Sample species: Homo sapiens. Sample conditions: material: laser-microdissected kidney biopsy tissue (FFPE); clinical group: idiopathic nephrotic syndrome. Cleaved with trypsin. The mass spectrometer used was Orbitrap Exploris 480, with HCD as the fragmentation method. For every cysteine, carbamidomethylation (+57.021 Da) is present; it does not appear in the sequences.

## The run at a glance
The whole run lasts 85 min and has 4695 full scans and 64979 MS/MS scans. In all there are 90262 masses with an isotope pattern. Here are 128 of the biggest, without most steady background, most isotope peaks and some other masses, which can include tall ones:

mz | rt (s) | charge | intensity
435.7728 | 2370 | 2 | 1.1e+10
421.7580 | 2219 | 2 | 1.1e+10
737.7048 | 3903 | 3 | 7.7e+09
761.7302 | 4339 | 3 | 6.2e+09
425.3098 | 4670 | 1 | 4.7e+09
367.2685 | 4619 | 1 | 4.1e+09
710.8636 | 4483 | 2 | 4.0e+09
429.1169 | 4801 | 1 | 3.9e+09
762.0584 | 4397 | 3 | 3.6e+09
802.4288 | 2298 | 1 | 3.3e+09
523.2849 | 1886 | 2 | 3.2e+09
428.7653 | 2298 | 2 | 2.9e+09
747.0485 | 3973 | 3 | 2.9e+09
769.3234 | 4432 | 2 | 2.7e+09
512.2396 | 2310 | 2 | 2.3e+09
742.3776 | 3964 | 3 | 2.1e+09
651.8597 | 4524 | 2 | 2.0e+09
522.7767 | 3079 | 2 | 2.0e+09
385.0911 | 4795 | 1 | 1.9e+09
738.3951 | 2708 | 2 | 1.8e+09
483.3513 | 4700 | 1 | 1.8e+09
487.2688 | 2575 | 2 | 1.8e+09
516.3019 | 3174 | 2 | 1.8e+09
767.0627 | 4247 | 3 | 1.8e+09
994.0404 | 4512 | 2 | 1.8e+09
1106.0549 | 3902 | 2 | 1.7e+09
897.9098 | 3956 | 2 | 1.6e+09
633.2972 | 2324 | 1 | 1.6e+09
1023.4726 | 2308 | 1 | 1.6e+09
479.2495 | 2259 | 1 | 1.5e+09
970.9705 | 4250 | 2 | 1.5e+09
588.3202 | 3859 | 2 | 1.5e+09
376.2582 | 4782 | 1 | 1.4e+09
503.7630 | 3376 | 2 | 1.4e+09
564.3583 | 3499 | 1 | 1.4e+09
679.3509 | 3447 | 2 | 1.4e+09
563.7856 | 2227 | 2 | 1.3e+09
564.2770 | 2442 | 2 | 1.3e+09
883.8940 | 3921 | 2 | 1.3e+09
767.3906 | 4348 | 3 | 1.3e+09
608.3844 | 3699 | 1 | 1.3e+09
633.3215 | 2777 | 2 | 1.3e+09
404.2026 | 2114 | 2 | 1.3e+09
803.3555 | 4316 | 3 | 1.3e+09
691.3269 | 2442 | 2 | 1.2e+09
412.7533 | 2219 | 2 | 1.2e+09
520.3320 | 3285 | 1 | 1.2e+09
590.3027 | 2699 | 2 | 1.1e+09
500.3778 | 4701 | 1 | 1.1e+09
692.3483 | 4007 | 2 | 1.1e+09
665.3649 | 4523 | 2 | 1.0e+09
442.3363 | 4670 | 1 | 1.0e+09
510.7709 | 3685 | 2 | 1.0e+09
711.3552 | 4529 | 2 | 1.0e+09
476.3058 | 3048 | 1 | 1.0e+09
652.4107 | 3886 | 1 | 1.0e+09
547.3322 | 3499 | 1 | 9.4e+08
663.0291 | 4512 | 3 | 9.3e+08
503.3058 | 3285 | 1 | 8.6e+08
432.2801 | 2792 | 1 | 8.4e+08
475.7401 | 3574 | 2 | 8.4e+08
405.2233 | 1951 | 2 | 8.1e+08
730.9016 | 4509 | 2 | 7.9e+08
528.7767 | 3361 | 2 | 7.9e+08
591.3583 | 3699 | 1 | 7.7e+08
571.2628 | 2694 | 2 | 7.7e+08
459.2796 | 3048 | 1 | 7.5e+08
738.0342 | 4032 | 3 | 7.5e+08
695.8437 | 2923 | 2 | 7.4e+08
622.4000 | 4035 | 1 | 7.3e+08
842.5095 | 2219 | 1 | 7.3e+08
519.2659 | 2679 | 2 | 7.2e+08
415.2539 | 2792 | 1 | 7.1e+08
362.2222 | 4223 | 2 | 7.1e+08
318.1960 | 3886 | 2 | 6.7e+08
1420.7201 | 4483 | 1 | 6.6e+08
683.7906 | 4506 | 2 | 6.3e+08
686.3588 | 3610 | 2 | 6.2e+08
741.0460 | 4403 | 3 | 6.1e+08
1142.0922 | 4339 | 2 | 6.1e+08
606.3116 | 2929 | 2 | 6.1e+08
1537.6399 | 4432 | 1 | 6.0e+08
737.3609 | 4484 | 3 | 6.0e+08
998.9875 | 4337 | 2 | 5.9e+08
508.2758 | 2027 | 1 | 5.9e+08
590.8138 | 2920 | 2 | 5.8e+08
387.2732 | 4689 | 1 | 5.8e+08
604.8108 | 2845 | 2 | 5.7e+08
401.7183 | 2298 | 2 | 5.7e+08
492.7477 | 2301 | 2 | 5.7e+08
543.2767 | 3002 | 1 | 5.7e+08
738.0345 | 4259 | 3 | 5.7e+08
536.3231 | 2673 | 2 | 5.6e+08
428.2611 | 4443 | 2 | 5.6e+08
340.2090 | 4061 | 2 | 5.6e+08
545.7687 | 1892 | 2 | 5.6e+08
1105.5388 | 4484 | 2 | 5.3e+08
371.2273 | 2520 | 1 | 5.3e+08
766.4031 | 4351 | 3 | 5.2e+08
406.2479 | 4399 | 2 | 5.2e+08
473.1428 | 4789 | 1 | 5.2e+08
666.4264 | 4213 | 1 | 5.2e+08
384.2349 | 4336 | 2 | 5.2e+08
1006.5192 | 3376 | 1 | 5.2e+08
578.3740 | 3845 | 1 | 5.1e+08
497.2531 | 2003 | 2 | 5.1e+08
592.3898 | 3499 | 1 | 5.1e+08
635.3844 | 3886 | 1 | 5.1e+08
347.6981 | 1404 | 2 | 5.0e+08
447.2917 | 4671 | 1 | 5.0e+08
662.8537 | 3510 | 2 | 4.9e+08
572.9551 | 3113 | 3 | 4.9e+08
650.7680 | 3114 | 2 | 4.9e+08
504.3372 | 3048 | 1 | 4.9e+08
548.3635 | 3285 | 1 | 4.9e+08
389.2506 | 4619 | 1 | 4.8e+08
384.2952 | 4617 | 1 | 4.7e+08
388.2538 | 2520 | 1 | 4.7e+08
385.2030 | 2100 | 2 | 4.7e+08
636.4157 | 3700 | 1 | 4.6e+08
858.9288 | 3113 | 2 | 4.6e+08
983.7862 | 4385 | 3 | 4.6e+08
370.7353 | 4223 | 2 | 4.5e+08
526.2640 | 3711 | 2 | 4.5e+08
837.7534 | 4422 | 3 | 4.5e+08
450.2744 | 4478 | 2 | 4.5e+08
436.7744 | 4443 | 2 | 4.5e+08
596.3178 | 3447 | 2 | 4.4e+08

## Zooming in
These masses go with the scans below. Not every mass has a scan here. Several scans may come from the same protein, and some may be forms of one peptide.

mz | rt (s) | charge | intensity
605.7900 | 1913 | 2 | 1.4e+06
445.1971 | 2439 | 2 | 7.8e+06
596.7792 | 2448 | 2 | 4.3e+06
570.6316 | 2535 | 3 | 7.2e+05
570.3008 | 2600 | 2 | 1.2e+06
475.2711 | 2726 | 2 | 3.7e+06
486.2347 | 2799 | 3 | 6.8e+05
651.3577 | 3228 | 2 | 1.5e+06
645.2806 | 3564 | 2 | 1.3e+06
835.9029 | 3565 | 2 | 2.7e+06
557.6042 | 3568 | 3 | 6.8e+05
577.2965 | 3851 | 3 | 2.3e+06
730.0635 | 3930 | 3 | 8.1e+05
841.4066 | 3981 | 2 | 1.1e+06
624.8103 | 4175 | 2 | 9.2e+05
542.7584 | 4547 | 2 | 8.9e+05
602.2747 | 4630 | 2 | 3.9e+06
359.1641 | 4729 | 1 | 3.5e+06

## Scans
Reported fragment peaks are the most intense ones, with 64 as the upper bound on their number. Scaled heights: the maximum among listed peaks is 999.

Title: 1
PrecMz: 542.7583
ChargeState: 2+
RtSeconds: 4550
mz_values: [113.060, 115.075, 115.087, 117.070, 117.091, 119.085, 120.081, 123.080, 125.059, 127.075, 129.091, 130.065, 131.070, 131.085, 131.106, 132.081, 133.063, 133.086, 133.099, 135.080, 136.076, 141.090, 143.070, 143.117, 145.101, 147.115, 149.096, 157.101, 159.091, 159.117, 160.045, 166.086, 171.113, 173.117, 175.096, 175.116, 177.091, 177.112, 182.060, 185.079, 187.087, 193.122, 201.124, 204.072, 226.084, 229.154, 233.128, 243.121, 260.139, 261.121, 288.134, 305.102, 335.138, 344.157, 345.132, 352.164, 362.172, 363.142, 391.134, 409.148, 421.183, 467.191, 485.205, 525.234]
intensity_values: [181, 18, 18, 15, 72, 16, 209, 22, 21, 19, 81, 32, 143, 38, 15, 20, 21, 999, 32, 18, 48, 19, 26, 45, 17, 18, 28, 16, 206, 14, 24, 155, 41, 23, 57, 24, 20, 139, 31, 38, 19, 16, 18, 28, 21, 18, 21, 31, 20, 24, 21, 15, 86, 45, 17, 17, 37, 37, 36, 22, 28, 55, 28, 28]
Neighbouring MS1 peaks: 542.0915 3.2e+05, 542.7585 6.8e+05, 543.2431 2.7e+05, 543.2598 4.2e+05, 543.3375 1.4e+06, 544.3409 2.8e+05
Sequence: no confident match

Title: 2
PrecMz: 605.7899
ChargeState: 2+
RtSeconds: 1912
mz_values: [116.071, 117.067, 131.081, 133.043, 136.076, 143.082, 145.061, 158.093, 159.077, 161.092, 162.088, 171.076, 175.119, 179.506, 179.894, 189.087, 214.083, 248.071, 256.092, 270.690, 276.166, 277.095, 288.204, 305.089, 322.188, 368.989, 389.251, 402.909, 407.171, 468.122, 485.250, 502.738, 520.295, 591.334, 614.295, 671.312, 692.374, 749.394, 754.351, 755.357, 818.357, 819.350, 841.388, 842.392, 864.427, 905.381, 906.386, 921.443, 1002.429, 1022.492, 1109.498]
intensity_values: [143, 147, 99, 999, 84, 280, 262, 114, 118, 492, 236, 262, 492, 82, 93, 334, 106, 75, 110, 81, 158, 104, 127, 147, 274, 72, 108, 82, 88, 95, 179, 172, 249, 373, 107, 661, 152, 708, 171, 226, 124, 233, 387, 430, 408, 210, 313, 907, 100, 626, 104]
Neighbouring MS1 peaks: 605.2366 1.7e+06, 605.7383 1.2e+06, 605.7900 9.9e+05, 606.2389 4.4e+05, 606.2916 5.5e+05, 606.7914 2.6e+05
Sequence: TSTGDGTAMITR 0.99
Source protein: Succinate dehydrogenase [ubiquinone] flavoprotein subunit, mitochondrial (SDHA, P31040)
Identified fragments:
175.119	y1
276.166	y2
389.251	y3
520.295	y4
591.334	y5
692.374	y6
749.394	y7
864.427	y8
921.443	y9
1022.492	y10
189.087	b2
158.093	y1-NH3
502.738	y10-H2O²⁺
171.076	b2-H2O
161.092	a2
131.081	internal-TG-CO
159.077	internal-TG

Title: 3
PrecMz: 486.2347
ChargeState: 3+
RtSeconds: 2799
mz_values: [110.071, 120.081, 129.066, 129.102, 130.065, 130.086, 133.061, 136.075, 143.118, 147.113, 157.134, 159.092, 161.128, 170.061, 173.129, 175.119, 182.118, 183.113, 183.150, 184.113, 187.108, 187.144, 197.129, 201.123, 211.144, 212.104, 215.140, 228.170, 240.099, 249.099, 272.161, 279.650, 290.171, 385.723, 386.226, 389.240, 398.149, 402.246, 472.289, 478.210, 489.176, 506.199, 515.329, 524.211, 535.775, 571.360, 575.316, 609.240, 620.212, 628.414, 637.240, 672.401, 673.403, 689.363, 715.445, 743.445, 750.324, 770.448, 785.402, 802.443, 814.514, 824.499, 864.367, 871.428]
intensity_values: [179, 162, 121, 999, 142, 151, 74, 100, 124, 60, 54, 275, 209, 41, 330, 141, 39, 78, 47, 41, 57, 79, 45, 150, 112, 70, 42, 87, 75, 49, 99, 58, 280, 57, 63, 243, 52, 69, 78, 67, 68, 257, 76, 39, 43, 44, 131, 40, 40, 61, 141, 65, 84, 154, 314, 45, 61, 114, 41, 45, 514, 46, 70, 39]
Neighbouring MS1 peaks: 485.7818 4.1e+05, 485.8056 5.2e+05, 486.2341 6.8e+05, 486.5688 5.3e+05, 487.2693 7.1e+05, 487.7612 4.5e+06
Sequence: EQEHMINWVE[Methyl]K 0.90
Source protein: ATP synthase peripheral stalk subunit b, mitochondrial (ATP5PB, P24539)
Identified fragments:
147.113	y1
290.171	y2
389.240	y3
575.316	y4
689.363	y5
802.443	y6
535.775	y8²⁺
524.211	b4
129.102	y1-H2O
130.086	y1-NH3
272.161	y2-H2O
279.650	y4-NH3²⁺
240.099	b2-H2O
506.199	b4-H2O
637.240	b5-H2O
750.324	b6-H2O
864.367	b7-H2O
398.149	internal-EHM
110.071	immonium H
159.092	immonium W

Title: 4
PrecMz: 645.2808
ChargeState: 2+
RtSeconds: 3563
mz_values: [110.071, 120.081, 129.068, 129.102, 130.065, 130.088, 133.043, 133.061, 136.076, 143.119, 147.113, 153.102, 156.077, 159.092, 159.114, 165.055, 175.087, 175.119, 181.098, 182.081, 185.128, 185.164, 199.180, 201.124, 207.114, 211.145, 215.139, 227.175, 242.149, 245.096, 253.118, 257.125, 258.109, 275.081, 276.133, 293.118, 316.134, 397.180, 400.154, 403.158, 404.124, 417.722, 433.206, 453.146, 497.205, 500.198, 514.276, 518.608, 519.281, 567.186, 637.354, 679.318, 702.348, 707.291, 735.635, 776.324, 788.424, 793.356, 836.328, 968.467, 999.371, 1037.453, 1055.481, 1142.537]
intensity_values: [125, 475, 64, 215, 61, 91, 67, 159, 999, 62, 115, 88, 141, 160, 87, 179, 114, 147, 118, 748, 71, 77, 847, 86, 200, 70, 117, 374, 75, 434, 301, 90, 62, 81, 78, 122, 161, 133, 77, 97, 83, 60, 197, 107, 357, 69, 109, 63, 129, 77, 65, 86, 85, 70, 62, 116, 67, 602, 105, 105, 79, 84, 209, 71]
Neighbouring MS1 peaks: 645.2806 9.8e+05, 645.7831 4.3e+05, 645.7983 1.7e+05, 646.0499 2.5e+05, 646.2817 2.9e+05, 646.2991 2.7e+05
Sequence: LLYECNPM[Oxidation]AY 0.90 / LLYECNP[Oxidation]MAY 0.05
Too few site-determining ions to place the modification firmly.
Source protein: Fructose-1,6-bisphosphatase 1 (FBP1, P09467)
Identified fragments, taking the likeliest candidate:
182.081	y1
253.118	y2
400.154	y3
497.205	y4
227.175	b2
519.281	b4
679.318	b5
793.356	b6
1037.453	b8
433.206	y4-CH4SO
836.328	y7-CH4SO
776.324	b6-NH3
199.180	a2
245.096	internal-PM[Oxidation]
275.081	internal-CN
316.134	internal-PM[Oxidation]A
404.124	internal-ECN
453.146	internal-YEC
567.186	internal-YECN
133.043	immonium C(cam)
136.076	immonium Y

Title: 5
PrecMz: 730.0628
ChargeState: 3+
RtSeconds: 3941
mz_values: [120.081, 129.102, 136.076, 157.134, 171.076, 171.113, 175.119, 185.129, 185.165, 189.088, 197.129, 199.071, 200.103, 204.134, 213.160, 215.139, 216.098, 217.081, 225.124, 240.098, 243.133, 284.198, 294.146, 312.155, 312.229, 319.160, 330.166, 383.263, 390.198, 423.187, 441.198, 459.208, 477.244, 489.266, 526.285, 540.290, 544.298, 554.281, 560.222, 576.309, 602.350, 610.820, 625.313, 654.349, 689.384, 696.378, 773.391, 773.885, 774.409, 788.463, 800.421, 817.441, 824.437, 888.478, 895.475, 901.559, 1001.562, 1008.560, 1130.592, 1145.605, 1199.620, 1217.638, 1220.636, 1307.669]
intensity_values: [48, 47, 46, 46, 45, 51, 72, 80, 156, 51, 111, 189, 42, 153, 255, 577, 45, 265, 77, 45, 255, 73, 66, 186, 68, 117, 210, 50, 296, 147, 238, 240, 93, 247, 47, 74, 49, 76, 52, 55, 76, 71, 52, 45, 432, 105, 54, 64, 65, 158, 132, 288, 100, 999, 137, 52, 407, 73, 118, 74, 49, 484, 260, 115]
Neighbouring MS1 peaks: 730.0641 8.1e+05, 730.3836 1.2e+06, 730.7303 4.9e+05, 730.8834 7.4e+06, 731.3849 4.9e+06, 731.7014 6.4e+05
Sequence: VLVALEQQSPDIAQGVHLDR 0.99
Source protein: S-adenosylmethionine synthase isoform type-2 (MAT2A, P31153)
Identified fragments:
175.119	y1
540.290	y4
696.378	y6
824.437	y7
895.475	y8
1008.560	y9
1220.636	y11
610.820	y11²⁺
1307.669	y12
213.160	b2
312.229	b3
383.263	b4
773.391	y14-H2O²⁺
773.885	y14-NH3²⁺
185.165	a2

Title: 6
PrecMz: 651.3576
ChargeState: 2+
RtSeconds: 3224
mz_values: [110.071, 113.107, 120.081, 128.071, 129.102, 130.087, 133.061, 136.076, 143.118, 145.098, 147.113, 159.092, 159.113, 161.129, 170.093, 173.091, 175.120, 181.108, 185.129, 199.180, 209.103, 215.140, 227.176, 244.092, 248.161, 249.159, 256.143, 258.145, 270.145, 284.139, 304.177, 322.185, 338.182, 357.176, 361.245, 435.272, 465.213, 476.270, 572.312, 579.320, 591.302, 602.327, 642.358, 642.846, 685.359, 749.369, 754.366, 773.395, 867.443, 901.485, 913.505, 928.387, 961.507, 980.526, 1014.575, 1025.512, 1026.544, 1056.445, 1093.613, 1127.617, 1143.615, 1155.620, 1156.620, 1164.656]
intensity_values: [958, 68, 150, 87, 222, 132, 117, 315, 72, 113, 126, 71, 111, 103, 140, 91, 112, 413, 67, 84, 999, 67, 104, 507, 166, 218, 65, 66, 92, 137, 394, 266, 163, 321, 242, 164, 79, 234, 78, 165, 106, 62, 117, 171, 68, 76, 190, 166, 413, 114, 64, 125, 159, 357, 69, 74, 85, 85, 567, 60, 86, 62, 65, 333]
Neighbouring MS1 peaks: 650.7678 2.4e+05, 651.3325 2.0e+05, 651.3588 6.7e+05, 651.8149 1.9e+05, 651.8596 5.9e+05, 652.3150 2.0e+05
Sequence: no peptide assigned

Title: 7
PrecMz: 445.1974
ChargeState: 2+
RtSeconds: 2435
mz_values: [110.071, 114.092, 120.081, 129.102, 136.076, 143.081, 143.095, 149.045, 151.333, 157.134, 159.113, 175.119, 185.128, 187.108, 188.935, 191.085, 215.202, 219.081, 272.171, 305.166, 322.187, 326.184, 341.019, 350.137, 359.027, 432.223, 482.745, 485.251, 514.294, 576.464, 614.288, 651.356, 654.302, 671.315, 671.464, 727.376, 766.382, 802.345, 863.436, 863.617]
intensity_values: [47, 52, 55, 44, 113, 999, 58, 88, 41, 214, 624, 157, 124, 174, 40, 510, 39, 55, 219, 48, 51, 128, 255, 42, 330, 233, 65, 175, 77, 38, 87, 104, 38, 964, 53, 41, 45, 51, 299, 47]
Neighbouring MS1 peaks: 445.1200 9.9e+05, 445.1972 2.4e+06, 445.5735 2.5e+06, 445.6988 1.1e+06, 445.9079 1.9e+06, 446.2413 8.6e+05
Sequence: SMGEYFR 0.99
Source protein: ATP synthase F(1) complex subunit alpha, mitochondrial (ATP5F1A, P25705)
Identified fragments:
175.119	y1
322.187	y2
485.251	y3
614.288	y4
671.315	y5
219.081	b2
191.085	a2
350.137	internal-GEY
120.081	immonium F
136.076	immonium Y

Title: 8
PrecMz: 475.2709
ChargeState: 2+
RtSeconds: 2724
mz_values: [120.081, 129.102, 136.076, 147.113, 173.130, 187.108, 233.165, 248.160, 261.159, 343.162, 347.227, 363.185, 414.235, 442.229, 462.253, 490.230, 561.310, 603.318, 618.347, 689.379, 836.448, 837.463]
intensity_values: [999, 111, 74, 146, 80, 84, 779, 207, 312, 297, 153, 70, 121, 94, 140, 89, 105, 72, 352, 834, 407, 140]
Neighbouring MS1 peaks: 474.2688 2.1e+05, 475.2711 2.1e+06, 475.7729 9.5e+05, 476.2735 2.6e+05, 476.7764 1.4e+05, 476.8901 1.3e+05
Sequence: IFAGVDVTK 0.99
Source protein: Succinate dehydrogenase [ubiquinone] flavoprotein subunit, mitochondrial (SDHA, P31040)
Identified fragments:
147.113	y1
248.160	y2
347.227	y3
462.253	y4
618.347	y6
689.379	y7
836.448	y8
261.159	b2
603.318	b6
129.102	y1-H2O
233.165	a2
343.162	internal-AGVD
120.081	immonium F

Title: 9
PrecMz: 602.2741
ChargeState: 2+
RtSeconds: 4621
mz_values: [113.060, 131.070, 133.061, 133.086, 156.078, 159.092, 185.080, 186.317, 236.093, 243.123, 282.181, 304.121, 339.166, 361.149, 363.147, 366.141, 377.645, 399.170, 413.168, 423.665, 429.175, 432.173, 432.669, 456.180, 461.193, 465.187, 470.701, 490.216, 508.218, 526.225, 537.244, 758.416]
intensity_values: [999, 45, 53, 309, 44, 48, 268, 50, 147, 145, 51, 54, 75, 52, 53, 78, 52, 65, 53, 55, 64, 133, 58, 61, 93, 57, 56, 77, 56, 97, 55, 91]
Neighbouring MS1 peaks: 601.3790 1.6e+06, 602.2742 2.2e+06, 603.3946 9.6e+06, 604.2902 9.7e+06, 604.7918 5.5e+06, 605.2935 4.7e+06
Sequence: none found

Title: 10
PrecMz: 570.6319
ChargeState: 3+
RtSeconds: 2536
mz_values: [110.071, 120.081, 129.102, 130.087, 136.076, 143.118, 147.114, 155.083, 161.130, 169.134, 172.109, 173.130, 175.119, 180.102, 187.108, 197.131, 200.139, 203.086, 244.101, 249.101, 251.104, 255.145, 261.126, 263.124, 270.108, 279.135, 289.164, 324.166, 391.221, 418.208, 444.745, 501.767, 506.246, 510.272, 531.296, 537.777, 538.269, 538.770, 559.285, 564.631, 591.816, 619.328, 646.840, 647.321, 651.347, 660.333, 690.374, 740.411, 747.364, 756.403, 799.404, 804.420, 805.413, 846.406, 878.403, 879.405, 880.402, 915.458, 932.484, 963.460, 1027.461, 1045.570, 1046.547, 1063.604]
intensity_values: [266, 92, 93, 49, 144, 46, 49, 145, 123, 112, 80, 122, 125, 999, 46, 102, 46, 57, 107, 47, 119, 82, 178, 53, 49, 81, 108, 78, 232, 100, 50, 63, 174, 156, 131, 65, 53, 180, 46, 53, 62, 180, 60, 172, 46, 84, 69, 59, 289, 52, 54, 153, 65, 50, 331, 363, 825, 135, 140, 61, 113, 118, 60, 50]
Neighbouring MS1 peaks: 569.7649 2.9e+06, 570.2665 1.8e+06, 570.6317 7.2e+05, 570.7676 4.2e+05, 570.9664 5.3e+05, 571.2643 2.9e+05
Sequence: QASIQHIQNAIDTE[Methyl]K 0.85
Source protein: ATP synthase peripheral stalk subunit b, mitochondrial (ATP5PB, P24539)
Identified fragments:
147.114	y1
391.221	y3
506.246	y4
619.328	y5
690.374	y6
804.420	y7
932.484	y8
1045.570	y9
591.816	y10²⁺
660.333	b12²⁺
129.102	y1-H2O
130.087	y1-NH3
187.108	y3-H2O²⁺
915.458	y8-NH3
646.840	y11-H2O²⁺
270.108	b3-NH3
510.272	b5-H2O
647.321	b6-H2O
324.166	b6-H2O²⁺
444.745	b8-H2O²⁺
501.767	b9-H2O²⁺
537.777	b10-NH3²⁺
651.347	b12-H2O²⁺
172.109	a2
564.631	precursor-H2O³⁺
110.071	immonium H

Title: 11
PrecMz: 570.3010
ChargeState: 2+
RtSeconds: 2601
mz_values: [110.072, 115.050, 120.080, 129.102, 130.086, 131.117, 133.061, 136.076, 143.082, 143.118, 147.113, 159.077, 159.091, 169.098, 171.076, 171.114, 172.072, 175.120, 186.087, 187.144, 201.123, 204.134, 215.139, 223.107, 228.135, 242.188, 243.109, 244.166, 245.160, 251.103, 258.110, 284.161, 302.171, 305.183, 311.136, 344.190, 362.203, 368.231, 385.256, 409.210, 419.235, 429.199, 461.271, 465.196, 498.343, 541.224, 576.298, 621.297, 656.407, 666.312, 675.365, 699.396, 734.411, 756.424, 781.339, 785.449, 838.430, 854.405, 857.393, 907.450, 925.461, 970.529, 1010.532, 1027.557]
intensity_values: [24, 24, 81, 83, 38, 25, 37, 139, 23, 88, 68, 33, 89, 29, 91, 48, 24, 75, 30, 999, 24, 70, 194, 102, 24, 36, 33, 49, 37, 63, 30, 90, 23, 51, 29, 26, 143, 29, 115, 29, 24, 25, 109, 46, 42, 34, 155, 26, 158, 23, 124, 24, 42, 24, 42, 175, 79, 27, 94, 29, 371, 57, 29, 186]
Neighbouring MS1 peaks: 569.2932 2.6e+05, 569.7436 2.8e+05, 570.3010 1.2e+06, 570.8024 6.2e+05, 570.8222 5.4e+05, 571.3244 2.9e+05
Sequence: TLSYVDVGTGK 0.99
Source protein: Succinate dehydrogenase [ubiquinone] flavoprotein subunit, mitochondrial (SDHA, P31040)
Identified fragments:
147.113	y1
204.134	y2
305.183	y3
362.203	y4
461.271	y5
576.298	y6
675.365	y7
838.430	y8
925.461	y9
215.139	b2
302.171	b3
129.102	y1-H2O
130.086	y1-NH3
344.190	y4-H2O
907.450	y9-H2O
284.161	b3-H2O
187.144	a2
159.077	internal-GT
201.123	internal-LS
223.107	internal-SY-CO
251.103	internal-SY
465.196	internal-SYVD
136.076	immonium Y

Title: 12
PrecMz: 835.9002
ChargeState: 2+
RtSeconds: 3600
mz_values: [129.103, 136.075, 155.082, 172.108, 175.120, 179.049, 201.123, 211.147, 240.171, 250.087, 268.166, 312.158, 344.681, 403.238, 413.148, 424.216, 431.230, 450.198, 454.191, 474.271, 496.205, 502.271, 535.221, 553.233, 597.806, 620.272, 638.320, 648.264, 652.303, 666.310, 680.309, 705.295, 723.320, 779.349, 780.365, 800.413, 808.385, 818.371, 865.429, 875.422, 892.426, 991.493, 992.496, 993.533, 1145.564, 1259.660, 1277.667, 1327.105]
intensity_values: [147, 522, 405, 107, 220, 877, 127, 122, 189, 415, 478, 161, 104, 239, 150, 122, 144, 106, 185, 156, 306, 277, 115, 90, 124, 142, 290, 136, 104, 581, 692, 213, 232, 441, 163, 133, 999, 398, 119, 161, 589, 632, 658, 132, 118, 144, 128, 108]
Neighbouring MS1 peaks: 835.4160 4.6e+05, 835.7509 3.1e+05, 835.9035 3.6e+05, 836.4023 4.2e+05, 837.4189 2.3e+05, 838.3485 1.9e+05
Sequence: HVNGQDQIVPGLYAC 0.99
Source protein: Succinate dehydrogenase [ubiquinone] flavoprotein subunit, mitochondrial (SDHA, P31040)
Identified fragments:
179.049	y1
250.087	y2
413.148	y3
680.309	y6
779.349	b7
892.426	b8
991.493	b9
1145.564	b11
268.166	internal-PGL
431.230	internal-PGLY
136.075	immonium Y
992.496	b9 iso1

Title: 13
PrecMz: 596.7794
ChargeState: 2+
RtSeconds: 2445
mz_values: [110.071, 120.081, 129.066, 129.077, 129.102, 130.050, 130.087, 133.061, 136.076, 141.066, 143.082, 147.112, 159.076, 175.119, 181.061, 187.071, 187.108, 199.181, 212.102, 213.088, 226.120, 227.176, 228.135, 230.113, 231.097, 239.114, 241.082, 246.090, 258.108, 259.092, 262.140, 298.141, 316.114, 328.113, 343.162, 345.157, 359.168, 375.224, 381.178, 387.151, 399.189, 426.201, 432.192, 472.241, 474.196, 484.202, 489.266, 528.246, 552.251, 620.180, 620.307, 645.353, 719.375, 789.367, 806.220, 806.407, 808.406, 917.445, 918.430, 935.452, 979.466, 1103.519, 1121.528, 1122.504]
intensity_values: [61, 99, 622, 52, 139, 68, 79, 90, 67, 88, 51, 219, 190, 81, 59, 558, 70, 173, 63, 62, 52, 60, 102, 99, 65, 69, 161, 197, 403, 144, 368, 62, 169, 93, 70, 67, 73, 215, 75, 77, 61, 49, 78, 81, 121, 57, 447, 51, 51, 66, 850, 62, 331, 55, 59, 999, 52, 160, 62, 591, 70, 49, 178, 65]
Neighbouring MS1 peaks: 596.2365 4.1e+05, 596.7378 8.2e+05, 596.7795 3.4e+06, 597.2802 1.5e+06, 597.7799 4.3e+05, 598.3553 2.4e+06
Sequence: AGEESVMNLDK 0.99
Source protein: Succinate dehydrogenase [ubiquinone] flavoprotein subunit, mitochondrial (SDHA, P31040)
Identified fragments:
147.112	y1
262.140	y2
375.224	y3
489.266	y4
620.307	y5
719.375	y6
806.407	y7
935.452	y8
129.066	b2
258.108	b3
387.151	b4
129.102	y1-H2O
130.087	y1-NH3
472.241	y4-NH3
917.445	y8-H2O
918.430	y8-NH3
552.251	y10-H2O²⁺
230.113	a3
159.076	internal-GE-CO
187.071	internal-GE
187.108	internal-SV
228.135	internal-NL
231.097	internal-EE-CO
241.082	internal-EE-H2O
246.090	internal-MN
259.092	internal-EE
316.114	internal-GEE
343.162	internal-NLD
345.157	internal-VMN
432.192	internal-SVMN

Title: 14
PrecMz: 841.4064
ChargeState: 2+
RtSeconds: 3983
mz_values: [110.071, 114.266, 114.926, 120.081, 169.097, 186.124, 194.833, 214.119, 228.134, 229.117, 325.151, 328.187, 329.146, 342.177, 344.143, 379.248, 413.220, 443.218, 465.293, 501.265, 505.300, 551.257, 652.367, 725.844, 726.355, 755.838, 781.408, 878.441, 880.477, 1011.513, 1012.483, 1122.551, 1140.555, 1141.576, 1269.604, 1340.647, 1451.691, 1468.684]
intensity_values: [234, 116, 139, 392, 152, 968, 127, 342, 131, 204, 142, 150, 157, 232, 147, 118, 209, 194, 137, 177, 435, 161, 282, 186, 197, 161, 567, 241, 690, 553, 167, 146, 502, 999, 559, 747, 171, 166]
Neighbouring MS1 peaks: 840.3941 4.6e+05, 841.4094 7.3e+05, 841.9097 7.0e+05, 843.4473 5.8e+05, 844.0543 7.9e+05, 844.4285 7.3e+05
Sequence: no peptide assigned

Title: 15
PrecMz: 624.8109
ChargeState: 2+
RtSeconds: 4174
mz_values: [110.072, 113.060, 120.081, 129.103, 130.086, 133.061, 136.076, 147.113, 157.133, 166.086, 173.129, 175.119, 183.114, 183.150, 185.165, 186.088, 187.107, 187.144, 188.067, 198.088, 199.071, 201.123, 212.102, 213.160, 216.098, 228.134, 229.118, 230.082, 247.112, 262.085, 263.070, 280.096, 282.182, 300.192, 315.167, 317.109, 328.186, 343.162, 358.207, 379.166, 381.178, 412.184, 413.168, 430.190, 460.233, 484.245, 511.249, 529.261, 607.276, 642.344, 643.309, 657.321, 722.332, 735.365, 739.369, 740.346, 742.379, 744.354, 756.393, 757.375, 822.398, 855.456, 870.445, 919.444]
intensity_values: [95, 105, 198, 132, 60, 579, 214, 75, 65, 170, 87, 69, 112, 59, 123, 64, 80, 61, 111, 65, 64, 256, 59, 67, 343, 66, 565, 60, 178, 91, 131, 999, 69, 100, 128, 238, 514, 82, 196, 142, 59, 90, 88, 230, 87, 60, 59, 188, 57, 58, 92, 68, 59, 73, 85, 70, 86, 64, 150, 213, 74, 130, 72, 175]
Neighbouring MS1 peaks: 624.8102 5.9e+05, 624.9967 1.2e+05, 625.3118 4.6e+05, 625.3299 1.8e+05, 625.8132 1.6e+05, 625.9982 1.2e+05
Sequence: LDVLSNDLVM[Oxidation]N 0.99
Source protein: Fructose-1,6-bisphosphatase 1 (FBP1, P09467)
Identified fragments:
133.061	y1
280.096	y2
379.166	y3
607.276	y5
229.118	b2
328.186	b3
642.344	b6
757.375	b7
216.098	y2-CH4SO
262.085	y2-H2O
263.070	y2-NH3
315.167	y3-CH4SO
657.321	y6-CH4SO
744.354	y7-CH4SO
740.346	b7-NH3
201.123	a2
300.192	a3
185.165	internal-VL-CO
213.160	internal-VL
247.112	internal-VM[Oxidation]
317.109	internal-SND
343.162	internal-NDL
430.190	internal-LSND

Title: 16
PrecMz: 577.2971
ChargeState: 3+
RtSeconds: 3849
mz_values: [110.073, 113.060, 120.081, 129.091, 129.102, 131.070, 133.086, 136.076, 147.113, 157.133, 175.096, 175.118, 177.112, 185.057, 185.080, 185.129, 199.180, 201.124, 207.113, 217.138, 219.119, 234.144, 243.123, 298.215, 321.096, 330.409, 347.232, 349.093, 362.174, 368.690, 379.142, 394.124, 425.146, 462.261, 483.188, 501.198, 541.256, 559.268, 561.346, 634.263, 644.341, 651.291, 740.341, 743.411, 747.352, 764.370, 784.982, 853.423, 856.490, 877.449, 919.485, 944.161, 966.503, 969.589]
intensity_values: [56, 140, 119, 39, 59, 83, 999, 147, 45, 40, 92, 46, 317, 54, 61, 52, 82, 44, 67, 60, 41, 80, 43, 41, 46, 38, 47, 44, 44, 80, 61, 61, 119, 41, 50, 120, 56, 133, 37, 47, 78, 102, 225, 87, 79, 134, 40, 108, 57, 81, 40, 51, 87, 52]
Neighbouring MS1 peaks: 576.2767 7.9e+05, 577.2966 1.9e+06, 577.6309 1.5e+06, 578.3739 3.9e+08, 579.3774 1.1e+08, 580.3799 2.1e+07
Sequence: DNGK[Formyl]HALIIYDDLSK 0.55 / [Formyl]-DNGKHALIIYDDLSK 0.30
Too few site-determining ions to place the modification firmly.
Source protein: ATP synthase F(1) complex subunit alpha, mitochondrial (ATP5F1A, P25705)
Identified fragments, taking the likeliest candidate:
147.113	y1
234.144	y2
347.232	y3
462.261	y4
740.341	y6
853.423	y7
966.503	y8
644.341	y11²⁺
651.291	b6
764.370	b7
877.449	b8
129.102	y1-H2O
559.268	y5-H2O
634.263	b6-NH3
747.352	b7-NH3
394.124	internal-YDD
110.073	immonium H
136.076	immonium Y

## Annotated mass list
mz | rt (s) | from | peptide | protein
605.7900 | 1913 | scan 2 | TSTGDGTAMITR | SDHA
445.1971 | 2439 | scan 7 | SMGEYFR | ATP5F1A
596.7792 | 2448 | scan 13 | AGEESVMNLDK | SDHA
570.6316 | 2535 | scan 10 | QASIQHIQNAIDTE[Methyl]K | ATP5PB
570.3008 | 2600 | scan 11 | TLSYVDVGTGK | SDHA
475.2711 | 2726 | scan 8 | IFAGVDVTK | SDHA
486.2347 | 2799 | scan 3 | EQEHMINWVE[Methyl]K | ATP5PB
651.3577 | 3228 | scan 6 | unknown | -
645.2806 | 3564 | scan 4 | LLYECNPM[Oxidation]AY (site uncertain) | FBP1
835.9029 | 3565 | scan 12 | HVNGQDQIVPGLYAC | SDHA
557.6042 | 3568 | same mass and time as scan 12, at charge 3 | HVNGQDQIVPGLYAC | SDHA
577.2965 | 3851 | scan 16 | DNGK[Formyl]HALIIYDDLSK (site uncertain) | ATP5F1A
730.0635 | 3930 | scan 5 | VLVALEQQSPDIAQGVHLDR | MAT2A
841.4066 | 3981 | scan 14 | unknown | -
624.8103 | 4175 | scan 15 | LDVLSNDLVM[Oxidation]N | FBP1
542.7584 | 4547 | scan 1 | unknown | -
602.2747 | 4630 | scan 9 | unknown | -
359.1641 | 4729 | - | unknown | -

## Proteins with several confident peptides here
- Scans 2, 8, 11, 12 and 13: 5 peptides of Succinate dehydrogenase [ubiquinone] flavoprotein subunit, mitochondrial (SDHA, P31040). These scans cover residues 271-282, 389-397, 424-438, 488-498 and 626-636 of its 664 residues.
- Scans 3 and 10: 2 peptides of ATP synthase peripheral stalk subunit b, mitochondrial (ATP5PB, P24539). These scans cover residues 140-154 and 211-221 of its 256 residues.
- Scans 4 and 15: 2 peptides of Fructose-1,6-bisphosphatase 1 (FBP1, P09467). These scans cover residues 74-84 and 278-287 of its 338 residues.
- Scans 7 and 16: 2 peptides of ATP synthase F(1) complex subunit alpha, mitochondrial (ATP5F1A, P25705). These scans cover residues 295-316 of its 553 residues.